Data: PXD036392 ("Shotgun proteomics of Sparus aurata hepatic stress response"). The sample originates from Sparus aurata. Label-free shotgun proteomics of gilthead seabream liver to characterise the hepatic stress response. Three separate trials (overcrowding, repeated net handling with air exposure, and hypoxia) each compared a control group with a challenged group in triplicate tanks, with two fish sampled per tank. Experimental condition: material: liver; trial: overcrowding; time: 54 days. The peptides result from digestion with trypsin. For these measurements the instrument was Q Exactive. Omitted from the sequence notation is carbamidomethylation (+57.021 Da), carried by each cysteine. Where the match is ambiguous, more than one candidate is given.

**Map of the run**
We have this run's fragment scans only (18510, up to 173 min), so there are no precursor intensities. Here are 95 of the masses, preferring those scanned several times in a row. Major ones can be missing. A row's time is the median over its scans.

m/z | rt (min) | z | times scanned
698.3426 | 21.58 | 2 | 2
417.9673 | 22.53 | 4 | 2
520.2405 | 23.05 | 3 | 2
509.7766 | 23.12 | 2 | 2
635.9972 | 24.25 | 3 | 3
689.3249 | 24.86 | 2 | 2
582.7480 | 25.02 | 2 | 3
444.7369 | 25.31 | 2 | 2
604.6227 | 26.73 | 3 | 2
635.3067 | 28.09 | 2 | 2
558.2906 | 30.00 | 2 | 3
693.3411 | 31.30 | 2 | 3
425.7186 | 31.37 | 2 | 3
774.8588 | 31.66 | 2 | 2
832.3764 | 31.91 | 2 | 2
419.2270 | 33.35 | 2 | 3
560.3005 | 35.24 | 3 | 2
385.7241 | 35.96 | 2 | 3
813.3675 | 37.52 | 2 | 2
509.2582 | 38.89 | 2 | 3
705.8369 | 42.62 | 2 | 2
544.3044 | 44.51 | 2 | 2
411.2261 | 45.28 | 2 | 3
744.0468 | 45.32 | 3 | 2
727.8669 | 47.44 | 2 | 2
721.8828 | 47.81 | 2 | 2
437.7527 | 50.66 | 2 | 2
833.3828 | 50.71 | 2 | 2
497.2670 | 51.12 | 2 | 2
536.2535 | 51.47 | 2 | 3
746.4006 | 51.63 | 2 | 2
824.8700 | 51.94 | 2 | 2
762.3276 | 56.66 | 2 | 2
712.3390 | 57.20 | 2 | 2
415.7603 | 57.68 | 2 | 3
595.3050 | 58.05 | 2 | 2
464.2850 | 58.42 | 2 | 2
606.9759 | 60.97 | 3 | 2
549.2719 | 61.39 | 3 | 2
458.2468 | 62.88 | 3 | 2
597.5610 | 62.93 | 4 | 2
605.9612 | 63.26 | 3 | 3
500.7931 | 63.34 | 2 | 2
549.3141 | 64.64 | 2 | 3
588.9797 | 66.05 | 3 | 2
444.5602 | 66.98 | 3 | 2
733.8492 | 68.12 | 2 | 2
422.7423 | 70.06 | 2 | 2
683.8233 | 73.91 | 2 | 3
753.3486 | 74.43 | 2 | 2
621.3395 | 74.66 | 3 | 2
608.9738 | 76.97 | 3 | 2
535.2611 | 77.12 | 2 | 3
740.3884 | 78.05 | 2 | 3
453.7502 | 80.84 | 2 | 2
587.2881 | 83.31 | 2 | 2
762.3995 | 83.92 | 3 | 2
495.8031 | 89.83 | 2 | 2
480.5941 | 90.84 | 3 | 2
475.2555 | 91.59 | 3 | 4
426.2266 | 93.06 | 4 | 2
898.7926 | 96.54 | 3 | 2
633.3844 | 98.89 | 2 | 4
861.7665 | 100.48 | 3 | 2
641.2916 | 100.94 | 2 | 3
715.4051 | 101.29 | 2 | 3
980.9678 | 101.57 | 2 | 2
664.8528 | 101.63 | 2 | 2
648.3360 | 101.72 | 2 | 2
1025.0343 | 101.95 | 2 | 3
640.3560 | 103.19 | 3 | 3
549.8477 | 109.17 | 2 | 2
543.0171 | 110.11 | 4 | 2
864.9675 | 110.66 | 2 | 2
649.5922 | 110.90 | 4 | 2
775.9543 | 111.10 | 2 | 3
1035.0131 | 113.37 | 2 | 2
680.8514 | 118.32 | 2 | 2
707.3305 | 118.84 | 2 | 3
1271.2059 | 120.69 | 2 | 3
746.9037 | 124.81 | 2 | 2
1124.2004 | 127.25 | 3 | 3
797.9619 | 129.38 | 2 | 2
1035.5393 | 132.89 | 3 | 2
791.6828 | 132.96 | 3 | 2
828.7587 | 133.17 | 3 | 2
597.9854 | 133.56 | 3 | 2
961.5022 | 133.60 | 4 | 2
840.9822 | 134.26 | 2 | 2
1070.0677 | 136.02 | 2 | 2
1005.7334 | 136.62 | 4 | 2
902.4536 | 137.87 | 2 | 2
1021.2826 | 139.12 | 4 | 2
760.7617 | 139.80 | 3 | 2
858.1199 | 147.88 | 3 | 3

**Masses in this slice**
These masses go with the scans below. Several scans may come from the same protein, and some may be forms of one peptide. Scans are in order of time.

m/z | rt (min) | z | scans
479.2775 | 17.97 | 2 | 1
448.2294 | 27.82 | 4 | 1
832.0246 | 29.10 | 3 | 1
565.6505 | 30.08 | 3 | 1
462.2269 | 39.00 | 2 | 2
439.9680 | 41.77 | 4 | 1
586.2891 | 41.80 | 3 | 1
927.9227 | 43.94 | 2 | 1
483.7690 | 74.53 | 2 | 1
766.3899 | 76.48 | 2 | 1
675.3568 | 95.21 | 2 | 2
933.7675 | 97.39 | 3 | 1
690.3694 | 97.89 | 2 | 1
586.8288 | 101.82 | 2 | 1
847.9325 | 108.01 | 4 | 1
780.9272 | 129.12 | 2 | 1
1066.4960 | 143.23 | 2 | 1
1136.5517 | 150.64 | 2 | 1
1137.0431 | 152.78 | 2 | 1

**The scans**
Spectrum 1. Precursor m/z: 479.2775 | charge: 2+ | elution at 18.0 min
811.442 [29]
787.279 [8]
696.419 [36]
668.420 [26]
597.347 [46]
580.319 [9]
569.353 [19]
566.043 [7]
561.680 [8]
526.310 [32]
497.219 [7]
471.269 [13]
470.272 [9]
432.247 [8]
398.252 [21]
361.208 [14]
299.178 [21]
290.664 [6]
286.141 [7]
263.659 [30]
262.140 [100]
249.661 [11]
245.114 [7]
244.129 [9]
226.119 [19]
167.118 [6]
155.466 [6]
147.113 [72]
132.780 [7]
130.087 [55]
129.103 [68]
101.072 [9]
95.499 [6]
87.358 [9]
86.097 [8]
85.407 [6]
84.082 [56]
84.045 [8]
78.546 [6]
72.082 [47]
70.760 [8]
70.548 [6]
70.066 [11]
Best hit: RIQQAVDK
Assignment confidence: near certain, 99%
Close rivals: n/a
Assignments:
ion	m/z
imm V	72.082
imm Q-NH3	84.045
imm K-NH3	84.082
imm L/I	86.097
imm Q	101.072
y1-H2O	129.103
y1-NH3	130.087
y1	147.113
y2-H2O	244.129
y2-NH3	245.114
y2	262.140
b4 2+	263.659
int(AVD)	286.141
b5-NH3 2+	290.664
b5 2+	299.178
y3	361.208
b3	398.252
y4	432.247
precursor-H2O 2+	470.272
b4	526.310
a5	569.353
b5-NH3	580.319
b5	597.347
a6	668.420
b6	696.419
b7	811.442

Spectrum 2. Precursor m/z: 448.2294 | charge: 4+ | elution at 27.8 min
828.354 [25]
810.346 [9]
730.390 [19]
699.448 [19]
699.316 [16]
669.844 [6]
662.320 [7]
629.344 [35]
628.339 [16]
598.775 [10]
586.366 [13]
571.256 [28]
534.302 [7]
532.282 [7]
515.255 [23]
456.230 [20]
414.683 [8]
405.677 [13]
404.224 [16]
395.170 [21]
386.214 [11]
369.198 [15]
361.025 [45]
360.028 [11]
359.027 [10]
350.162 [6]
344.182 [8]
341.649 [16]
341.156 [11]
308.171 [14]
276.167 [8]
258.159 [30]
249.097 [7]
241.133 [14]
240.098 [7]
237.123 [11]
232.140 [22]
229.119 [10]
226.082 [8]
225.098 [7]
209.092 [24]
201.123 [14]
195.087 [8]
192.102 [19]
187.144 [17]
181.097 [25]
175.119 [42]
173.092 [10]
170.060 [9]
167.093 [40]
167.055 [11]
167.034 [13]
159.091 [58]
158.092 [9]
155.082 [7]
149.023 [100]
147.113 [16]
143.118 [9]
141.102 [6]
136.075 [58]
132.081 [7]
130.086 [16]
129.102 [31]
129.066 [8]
Best hit: NSHLVGAAHEELQQTR
Assignment confidence: very likely, 90%
Close rivals: n/a
Assignments:
ion	m/z
y1-NH3	158.092
y1	175.119
y2	276.167
y3-H2O	386.214
y3	404.224
y4-NH3	515.255
y4	532.282
y5-NH3	628.339
b7-NH3	662.320
y12 2+	669.844
Probably co-isolated: EPWVEQDSHGR, charge 3, m/z 447.21; its peaks: y2 232.140, y3 369.198, y4 456.230, y5 571.256, y6 699.316, y7 828.354

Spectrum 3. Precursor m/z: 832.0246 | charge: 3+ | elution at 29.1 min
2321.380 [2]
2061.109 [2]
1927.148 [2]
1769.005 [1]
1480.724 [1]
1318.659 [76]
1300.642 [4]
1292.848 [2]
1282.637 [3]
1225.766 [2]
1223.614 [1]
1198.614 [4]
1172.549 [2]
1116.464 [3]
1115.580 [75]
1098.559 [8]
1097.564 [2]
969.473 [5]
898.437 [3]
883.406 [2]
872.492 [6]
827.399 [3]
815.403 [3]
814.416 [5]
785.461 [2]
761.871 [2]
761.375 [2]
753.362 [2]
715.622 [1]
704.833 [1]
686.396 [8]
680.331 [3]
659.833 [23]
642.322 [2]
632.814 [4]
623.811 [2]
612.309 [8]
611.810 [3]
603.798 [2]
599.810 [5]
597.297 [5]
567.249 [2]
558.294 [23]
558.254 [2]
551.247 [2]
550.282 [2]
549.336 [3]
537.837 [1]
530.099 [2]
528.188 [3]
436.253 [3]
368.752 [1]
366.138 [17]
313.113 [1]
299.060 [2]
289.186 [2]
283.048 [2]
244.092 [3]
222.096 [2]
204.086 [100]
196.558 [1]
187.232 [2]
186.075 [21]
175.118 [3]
Best hit: N[Glycan:HexNAc2Hex6]ESVHLFAAK
Assignment confidence: very likely, 90%
Close rivals: n/a
Assignments:
ion	m/z
oxonium HexNAc-H2O	186.075
oxonium HexNAc	204.086
b2	244.092
y3	289.186
b3-H2O	313.113
oxonium HexHexNAc	366.138
y4	436.253
oxonium Hex2HexNAc	528.188
y5	549.336
Y0 2+	558.294
b5	567.249
Y1 2+	659.833
b6	680.331
y6	686.396
Y2 2+	761.375
Y2 2+ isotope	761.871
y7	785.461
b7	827.399
y8	872.492
b8	898.437
b9	969.473
Y0	1115.580
Y1	1318.659

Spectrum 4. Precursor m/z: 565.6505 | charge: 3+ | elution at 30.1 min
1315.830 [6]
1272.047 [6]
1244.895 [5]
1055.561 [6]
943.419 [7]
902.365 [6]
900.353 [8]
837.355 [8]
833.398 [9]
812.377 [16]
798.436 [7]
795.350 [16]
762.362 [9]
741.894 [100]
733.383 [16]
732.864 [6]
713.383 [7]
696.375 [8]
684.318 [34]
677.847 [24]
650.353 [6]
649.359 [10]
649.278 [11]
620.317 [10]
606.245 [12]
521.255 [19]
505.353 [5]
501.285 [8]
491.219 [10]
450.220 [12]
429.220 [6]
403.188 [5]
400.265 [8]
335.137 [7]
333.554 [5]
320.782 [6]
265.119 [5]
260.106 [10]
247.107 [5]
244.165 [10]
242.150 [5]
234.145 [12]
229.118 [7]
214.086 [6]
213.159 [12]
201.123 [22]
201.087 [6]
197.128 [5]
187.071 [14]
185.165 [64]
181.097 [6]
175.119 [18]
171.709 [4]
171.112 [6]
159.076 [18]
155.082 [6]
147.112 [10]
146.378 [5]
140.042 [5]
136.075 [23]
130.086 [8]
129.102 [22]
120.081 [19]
Best hit: VIGQSRPPIMTDRPK
Assignment confidence: near certain, 99%
Close rivals: n/a
Assignments:
ion	m/z
y1-H2O	129.102
y1-NH3	130.086
y1	147.112
a2	185.165
b2	213.159
y2	244.165
y3	400.265
int(GQSR)	429.220
y11 2+	649.359
y12 2+	713.383
y13-NH3 2+	733.383
y13 2+	741.894
y14 2+	798.436

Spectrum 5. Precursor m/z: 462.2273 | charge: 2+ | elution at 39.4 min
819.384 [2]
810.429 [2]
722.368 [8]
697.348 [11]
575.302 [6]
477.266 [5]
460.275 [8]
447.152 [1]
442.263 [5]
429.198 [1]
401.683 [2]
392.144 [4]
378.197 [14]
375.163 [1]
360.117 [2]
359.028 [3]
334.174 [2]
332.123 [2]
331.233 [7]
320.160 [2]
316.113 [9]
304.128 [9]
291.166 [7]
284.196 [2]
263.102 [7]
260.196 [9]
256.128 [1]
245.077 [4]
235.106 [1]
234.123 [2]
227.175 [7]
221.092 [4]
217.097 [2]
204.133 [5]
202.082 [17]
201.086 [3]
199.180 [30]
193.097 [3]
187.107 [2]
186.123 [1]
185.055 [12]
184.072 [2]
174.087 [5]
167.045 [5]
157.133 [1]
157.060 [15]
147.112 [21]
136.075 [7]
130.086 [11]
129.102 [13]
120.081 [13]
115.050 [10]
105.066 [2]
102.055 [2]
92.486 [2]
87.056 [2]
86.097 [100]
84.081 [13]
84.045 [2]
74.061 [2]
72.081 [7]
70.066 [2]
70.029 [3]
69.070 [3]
Best hit: SNFDEALK
Assignment confidence: near certain, 99%
Close rivals: n/a
Assignments:
ion	m/z
imm E-H2O	84.045
imm K-NH3	84.081
imm L/I	86.097
imm N	87.056
imm E	102.055
imm F	120.081
y1-H2O	129.102
y1-NH3	130.086
y1	147.112
a2	174.087
b2-H2O	184.072
b2-NH3	185.055
int(EA)	201.086
b2	202.082
int(FD-CO)	235.106
int(DE)	245.077
y2	260.196
int(FD)	263.102
int(DEA)	316.113
y3	331.233
b3-NH3	332.123
int(FDE)	392.144
int(DEAL)	429.198
y4-H2O	442.263
b4-NH3	447.152
y4	460.275
y5	575.302
y6	722.368
y7-NH3	819.384
Probably co-isolated: ILGYVSSGK, charge 2, m/z 462.26; its peaks: y2 204.133, b2 227.175, b3 284.196, y3 291.166, y4 378.197, y5 477.266, y7 697.348, y8 810.429

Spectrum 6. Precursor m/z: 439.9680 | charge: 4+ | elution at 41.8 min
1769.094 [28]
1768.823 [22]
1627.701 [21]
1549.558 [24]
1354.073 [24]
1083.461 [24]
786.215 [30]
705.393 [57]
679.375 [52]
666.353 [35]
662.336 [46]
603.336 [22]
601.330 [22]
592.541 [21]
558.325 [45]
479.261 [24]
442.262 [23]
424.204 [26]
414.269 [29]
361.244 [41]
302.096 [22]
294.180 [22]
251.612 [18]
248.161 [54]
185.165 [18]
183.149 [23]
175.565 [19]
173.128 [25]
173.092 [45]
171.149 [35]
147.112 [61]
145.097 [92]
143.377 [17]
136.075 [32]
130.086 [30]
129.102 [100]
Best hit: KFDEGRNTFDGELTK
Assignment confidence: very likely, 90%
Close rivals: n/a
Assignments:
ion	m/z
y1-H2O	129.102
y1-NH3	130.086
y1	147.112
y2	248.161
int(DEG)	302.096
y3	361.244
b7 2+	424.204
y6	662.336

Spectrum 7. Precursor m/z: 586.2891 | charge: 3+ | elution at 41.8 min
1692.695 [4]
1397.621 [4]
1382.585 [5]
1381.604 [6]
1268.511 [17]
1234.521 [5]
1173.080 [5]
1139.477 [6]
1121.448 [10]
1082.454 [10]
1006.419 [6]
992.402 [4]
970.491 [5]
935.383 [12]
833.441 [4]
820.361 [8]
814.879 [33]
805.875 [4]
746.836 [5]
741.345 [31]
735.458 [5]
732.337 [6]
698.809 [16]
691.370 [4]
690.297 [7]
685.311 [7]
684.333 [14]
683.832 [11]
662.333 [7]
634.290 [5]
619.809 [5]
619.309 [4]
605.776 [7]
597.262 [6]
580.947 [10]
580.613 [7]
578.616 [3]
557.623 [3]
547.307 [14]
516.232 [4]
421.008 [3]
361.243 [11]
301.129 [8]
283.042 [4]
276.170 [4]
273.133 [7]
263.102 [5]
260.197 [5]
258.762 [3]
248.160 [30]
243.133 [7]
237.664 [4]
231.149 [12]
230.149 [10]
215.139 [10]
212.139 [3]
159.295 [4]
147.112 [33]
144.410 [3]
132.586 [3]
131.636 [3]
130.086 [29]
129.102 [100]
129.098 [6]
The same neutral mass as scan 6, in a different charge state and at about the same time. The peaks in common include that scan's y1, y2, y3 and y6.
Best hit: KFDEGRNTFDGELTK
Assignment confidence: near certain, 99%
Close rivals: n/a
Assignments:
ion	m/z
y1-H2O	129.102
y1-NH3	130.086
y1	147.112
int(LT)	215.139
y2-H2O	230.149
int(EL)	243.133
y2	248.160
int(FD)	263.102
b2	276.170
y3	361.243
y5	547.307
precursor-NH3 3+	580.613
precursor-NH3 3+ isotope	580.947
b10-NH3 2+	597.262
b10 2+	605.776
y11 2+	619.309
y11 2+ isotope	619.809
b11 2+	634.290
y6	662.333
y12 2+	683.832
y12 2+ isotope	684.333
b12-NH3 2+	690.297
b12 2+	698.809
y13-H2O 2+	732.337
y13 2+	741.345
b13-NH3 2+	746.836
b14 2+	805.875
y14 2+	814.879

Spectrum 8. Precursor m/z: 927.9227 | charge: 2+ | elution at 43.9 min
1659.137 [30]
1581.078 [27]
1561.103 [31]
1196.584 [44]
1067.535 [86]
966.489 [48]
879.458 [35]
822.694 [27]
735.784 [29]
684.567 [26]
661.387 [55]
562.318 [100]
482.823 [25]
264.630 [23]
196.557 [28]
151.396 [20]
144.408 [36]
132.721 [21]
Best hit: LNDNDSETSSMVGGTVTK
Assignment confidence: very likely, 90%
Close rivals: n/a
Assignments:
ion	m/z
y6	562.318
y7	661.387
y9	879.458
y10	966.489
y11	1067.535
y12	1196.584

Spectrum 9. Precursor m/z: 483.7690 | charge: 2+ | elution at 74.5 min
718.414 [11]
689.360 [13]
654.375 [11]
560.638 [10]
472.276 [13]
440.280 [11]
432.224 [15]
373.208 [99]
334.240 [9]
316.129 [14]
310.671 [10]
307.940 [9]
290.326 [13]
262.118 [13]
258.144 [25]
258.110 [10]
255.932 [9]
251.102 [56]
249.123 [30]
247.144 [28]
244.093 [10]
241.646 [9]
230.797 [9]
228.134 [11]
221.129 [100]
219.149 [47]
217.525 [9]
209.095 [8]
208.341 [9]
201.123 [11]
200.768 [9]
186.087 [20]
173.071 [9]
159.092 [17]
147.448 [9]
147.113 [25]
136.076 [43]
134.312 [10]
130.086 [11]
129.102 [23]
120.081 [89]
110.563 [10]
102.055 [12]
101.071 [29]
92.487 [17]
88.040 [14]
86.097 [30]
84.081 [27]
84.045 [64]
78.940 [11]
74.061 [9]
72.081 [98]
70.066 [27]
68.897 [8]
Best hit: TFVFVPEK
Assignment confidence: likely, 70%
Close rivals: something unlisted (long shot, 30%)
Assignments:
ion	m/z
imm P	70.066
imm V	72.081
a1	74.061
imm E-H2O	84.045
imm K-NH3	84.081
imm E	102.055
imm F	120.081
y1-H2O	129.102
y1-NH3	130.086
y1	147.113
int(FV-CO)	219.149
a2	221.129
int(FV)	247.144
b2	249.123
y2-H2O	258.144
y3	373.208
y4	472.276
y6	718.414

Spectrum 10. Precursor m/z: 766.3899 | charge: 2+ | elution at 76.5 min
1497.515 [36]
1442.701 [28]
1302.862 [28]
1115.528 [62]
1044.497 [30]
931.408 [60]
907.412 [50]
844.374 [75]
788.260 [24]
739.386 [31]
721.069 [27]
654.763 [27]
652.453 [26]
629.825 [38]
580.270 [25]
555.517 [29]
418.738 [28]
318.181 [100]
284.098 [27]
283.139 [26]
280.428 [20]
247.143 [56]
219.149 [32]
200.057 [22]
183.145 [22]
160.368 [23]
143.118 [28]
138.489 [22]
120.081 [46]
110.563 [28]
Best hit: VFAVAISPDQEEAR
Assignment confidence: very likely, 90%
Close rivals: n/a
Assignments:
ion	m/z
imm F	120.081
a2	219.149
b2	247.143
b3	318.181
y7	844.374
y8	931.408
y9	1044.497
y10	1115.528

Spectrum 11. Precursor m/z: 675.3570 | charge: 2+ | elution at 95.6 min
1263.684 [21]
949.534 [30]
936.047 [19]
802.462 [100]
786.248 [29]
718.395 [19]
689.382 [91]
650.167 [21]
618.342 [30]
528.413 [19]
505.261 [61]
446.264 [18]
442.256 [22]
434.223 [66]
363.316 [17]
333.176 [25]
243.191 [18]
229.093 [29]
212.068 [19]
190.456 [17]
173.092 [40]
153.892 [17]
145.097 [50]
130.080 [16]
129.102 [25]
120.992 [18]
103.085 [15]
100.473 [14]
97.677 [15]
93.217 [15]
Best hit: TANNFLALATGEK
Assignment confidence: near certain, 99%
Close rivals: n/a
Assignments:
ion	m/z
y1-H2O	129.102
a2	145.097
b2	173.092
int(NN)	229.093
y3	333.176
y4	434.223
y5	505.261
y6	618.342
y7	689.382
y8	802.462
y9	949.534

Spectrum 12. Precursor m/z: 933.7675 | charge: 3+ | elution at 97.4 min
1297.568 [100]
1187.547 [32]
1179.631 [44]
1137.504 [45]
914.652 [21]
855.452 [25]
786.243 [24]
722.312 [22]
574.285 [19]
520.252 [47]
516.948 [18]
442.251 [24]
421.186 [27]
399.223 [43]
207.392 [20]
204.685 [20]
Best hit: IDPTVTMMQVEEKPDVTYSDVGGCK
Assignment confidence: toss-up, 60%
Close rivals: something unlisted (toss-up, 40%)
Assignments:
ion	m/z
int(PTVT)	399.223
y4	421.186
y5	520.252
y7	722.312
y20 2+	1137.504
y12	1297.568

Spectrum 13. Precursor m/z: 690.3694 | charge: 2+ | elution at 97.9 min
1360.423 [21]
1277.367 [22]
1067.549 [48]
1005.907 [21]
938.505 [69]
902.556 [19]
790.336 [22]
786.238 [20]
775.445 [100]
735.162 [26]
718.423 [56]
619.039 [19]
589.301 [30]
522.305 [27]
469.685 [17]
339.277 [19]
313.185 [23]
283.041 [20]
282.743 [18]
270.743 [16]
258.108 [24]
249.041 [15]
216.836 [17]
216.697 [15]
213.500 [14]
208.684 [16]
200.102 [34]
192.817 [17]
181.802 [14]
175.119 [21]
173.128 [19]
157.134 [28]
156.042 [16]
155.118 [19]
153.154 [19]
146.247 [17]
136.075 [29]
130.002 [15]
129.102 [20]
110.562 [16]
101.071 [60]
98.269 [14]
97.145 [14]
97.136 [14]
Best hit: LAQEYGPVFSLR
Assignment confidence: near certain, 99%
Close rivals: n/a
Assignments:
ion	m/z
imm Q	101.071
imm Y	136.075
a2	157.134
y1	175.119
b3	313.185
y4	522.305
y10-H2O 2+	589.301
y6	718.423
y7	775.445
y8	938.505
y9	1067.549

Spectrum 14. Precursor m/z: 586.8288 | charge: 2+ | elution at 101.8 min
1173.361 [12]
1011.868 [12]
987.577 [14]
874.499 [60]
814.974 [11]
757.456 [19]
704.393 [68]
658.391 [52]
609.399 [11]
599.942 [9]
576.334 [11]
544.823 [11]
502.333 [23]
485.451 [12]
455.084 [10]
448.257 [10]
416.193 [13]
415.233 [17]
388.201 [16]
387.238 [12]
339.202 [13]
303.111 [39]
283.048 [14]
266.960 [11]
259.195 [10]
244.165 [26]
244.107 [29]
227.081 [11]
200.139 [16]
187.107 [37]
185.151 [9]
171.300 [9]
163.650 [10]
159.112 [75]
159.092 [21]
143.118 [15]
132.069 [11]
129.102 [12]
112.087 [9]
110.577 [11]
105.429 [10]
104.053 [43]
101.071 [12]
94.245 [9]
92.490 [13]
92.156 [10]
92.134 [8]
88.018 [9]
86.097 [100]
Best hit: MGNIVPLGFPK
Assignment confidence: near certain, 99%
Close rivals: n/a
Assignments:
ion	m/z
imm L/I	86.097
imm M	104.053
y1-H2O	129.102
y2	244.165
b3	303.111
a4	388.201
int(PLGF)	415.233
b4	416.193
y4	448.257
y6	658.391
y7	757.456

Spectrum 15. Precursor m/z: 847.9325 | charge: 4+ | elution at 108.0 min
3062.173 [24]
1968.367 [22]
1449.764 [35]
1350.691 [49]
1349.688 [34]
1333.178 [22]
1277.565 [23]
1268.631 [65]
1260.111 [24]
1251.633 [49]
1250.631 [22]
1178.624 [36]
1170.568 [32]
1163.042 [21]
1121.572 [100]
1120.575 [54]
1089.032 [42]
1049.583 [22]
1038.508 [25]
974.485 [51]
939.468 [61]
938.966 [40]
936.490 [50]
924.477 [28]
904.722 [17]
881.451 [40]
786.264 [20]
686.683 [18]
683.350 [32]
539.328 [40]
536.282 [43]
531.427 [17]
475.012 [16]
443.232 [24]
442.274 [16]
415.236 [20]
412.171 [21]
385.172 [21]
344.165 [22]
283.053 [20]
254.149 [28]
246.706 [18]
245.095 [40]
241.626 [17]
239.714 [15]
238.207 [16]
Best hit: TPEGINIKPVYTQADSAGRPDELPGVFPYTR
Assignment confidence: very likely, 90%
Close rivals: n/a
Assignments:
ion	m/z
int(PGV)	254.149
b4	385.172
y4	536.282
y5	683.350
y16 2+	881.451
y8	936.490
y17 2+	938.966
y17 2+ isotope	939.468
y18 2+	974.485
y19 2+	1038.508
b10	1049.583
y20 2+	1089.032
b22 2+	1170.568
y10	1178.624
y23-NH3 2+	1260.111
y23 2+	1268.631

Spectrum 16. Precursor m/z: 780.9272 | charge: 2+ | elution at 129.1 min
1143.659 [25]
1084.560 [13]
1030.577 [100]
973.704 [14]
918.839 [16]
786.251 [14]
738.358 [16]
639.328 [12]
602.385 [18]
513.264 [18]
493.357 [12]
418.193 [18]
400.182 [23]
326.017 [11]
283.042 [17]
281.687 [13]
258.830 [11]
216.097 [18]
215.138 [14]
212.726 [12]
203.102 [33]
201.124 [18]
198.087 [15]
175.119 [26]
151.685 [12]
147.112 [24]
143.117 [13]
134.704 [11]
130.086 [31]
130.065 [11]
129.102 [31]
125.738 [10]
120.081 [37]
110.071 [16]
Best hit: TTNTLGEELTQLIK
Assignment confidence: very likely, 90%
Close rivals: n/a
Assignments:
ion	m/z
y1-H2O	129.102
y1-NH3	130.086
y1	147.112
int(TN-H2O)	198.087
b2	203.102
int(TL)	215.138
int(TN)	216.097
b4-H2O	400.182
b4	418.193
b5-H2O	513.264
y5	602.385
y9	1030.577
y10	1143.659

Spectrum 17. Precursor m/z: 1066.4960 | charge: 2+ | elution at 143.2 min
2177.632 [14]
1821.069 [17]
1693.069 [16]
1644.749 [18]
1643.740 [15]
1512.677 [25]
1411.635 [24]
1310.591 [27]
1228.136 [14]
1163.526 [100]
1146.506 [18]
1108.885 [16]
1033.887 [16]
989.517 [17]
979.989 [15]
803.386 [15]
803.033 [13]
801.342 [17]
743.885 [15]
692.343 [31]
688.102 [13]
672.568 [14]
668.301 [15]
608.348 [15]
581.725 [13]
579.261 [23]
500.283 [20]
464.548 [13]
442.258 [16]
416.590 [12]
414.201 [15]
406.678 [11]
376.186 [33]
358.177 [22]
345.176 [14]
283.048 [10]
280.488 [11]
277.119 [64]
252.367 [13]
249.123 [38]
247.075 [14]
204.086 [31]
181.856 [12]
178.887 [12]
Best hit: EFVLMTTFPNMELTDESK
Assignment confidence: near certain, 99%
Close rivals: n/a
Assignments:
ion	m/z
a2	249.123
b2	277.119
y3-H2O	345.176
b3-H2O	358.177
b3	376.186
y5	579.261
y6	692.343
y7-H2O	803.386
y10-NH3	1146.506
y10	1163.526
y11	1310.591
y12	1411.635
y13	1512.677
y14	1643.740
y14 isotope	1644.749

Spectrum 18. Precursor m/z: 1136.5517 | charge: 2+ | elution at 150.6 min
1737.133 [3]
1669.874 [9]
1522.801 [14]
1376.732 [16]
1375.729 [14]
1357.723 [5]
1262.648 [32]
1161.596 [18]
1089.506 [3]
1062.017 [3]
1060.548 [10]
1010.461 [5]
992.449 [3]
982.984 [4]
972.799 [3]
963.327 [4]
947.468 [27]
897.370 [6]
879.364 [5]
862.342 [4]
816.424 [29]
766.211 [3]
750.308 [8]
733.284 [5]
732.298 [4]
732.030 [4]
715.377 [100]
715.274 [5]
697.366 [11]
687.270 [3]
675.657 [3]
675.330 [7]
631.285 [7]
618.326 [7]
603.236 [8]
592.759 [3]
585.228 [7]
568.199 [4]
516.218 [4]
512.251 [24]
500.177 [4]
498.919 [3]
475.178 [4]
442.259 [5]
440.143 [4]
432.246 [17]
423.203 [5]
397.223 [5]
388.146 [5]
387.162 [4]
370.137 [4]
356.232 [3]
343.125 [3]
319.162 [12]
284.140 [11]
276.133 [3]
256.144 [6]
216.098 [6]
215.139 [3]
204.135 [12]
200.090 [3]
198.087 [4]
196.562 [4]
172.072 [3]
Best hit: DTNGSQFFITTIMTPWLDGK
Assignment confidence: near certain, 99%
Close rivals: n/a
Assignments:
ion	m/z
int(NG)	172.072
int(TN-H2O)	198.087
y2	204.135
int(IT)	215.139
int(TN)	216.098
int(PW-CO)	256.144
int(QF)	276.133
int(PW)	284.140
y3	319.162
b4-H2O	370.137
int(NGSQ)	387.162
b4	388.146
int(PWL)	397.223
int(QFF)	423.203
y4	432.246
b5	475.178
int(PWLD)	512.251
b6-H2O	585.228
b6	603.236
y5	618.326
y6-H2O	697.366
y6	715.377
b7-H2O	732.298
b7-NH3	733.284
b7	750.308
y7	816.424
b8-H2O	879.364
b8	897.370
y8	947.468
b9-H2O	992.449
b9	1010.461
y9	1060.548
y10	1161.596
y11	1262.648
y12-H2O	1357.723
y12	1375.729
y12 isotope	1376.732
y13	1522.801
y14	1669.874

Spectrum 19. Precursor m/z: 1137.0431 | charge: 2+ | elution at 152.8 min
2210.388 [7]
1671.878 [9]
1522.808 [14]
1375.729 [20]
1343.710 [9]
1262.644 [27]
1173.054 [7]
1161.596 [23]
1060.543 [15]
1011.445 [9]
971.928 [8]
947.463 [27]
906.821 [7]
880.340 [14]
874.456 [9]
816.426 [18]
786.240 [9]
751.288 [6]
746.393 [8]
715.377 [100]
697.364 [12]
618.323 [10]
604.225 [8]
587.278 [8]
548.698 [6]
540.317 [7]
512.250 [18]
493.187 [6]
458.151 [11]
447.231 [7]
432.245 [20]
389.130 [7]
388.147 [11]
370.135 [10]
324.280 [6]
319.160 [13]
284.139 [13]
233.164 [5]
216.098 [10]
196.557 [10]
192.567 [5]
Relative to scan 18, this peptide measures about 0.98 Da heavier. The peaks in common include scan 18's y6, y7, y8, y9, y10, y11, y12 and y13. Shifted by that mass: that scan's b4 to 389.130, b6 to 604.225, b7 to 751.288, b9 to 1011.445.
Best hit: DTN[Deamidated]GSQFFITTIMTPWLDGK
Assignment confidence: near certain, 98%
Close rivals: n/a
Assignments:
ion	m/z
int(SQ)	216.098
int(PW)	284.139
y3	319.160
int(N[Deamidated]GSQ)	388.147
b4	389.130
y4	432.245
int(TTIM)	447.231
b5-H2O	458.151
int(PWLD)	512.250
b6	604.225
y5	618.323
y6-H2O	697.364
y6	715.377
b7	751.288
y7	816.426
b8-H2O	880.340
y8	947.463
b9	1011.445
y9	1060.543
y10	1161.596
y11	1262.644
y12	1375.729
y13	1522.808

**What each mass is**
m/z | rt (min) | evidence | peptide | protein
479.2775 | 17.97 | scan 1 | RIQQAVDK | ENO3
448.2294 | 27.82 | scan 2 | NSHLVGAAHEELQQTR | LMNA
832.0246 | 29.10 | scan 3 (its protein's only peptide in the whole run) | N[Glycan:HexNAc2Hex6]ESVHLFAAK | CD68 molecule (A0A671URP8) (rests on one peptide)
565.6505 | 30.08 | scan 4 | VIGQSRPPIMTDRPK | Cytochrome P450, family 2, subfamily AD, polypeptide 3 (A0A671VXF0)
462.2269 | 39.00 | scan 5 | SNFDEALK | P4HB
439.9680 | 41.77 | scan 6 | KFDEGRNTFDGELTK | P4HB
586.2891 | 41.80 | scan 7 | KFDEGRNTFDGELTK | P4HB
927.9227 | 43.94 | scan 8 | LNDNDSETSSMVGGTVTK | LMNA
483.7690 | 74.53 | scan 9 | TFVFVPEK (uncertain) | scarb2a, if the peptide is right
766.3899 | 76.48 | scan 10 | VFAVAISPDQEEAR | COL6A1
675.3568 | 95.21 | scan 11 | TANNFLALATGEK | PPIB
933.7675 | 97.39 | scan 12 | IDPTVTMMQVEEKPDVTYSDVGGCK (uncertain) | PSMC2, if the peptide is right
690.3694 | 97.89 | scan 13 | LAQEYGPVFSLR | Cytochrome P450, family 2, subfamily AD, polypeptide 3 (A0A671VXF0)
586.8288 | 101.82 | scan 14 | MGNIVPLGFPK | Cytochrome P450, family 2, subfamily AD, polypeptide 3 (A0A671VXF0)
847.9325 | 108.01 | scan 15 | TPEGINIKPVYTQADSAGRPDELPGVFPYTR | MMUT
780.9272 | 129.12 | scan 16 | TTNTLGEELTQLIK | ITIH2
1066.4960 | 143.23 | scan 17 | EFVLMTTFPNMELTDESK | NSFL1C
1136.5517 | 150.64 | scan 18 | DTNGSQFFITTIMTPWLDGK | PPIB
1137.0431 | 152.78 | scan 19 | DTN[Deamidated]GSQFFITTIMTPWLDGK | PPIB

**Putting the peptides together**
- Scans 2 and 8: 2 peptides of Lamin A (LMNA, A0A671W445). These scans cover residues 274-289 and 436-453 of its 651 residues.
- Scans 4, 13 and 14: 3 peptides of Cytochrome P450, family 2, subfamily AD, polypeptide 3 (LOC115592005, A0A671VXF0). These scans cover residues 62-73, 335-349 and 363-373 of its 493 residues.
- Scans 5, 6 and 7: 2 peptides of Protein disulfide-isomerase (P4HB, A0A671TLY7). These scans cover residues 30-37 and 206-220 of its 513 residues.
- Scans 11, 18 and 19: 2 peptides of Peptidyl-prolyl cis-trans isomerase (PPIB, A0A671WUB1). These scans cover residues 72-84 and 146-165 of its 216 residues.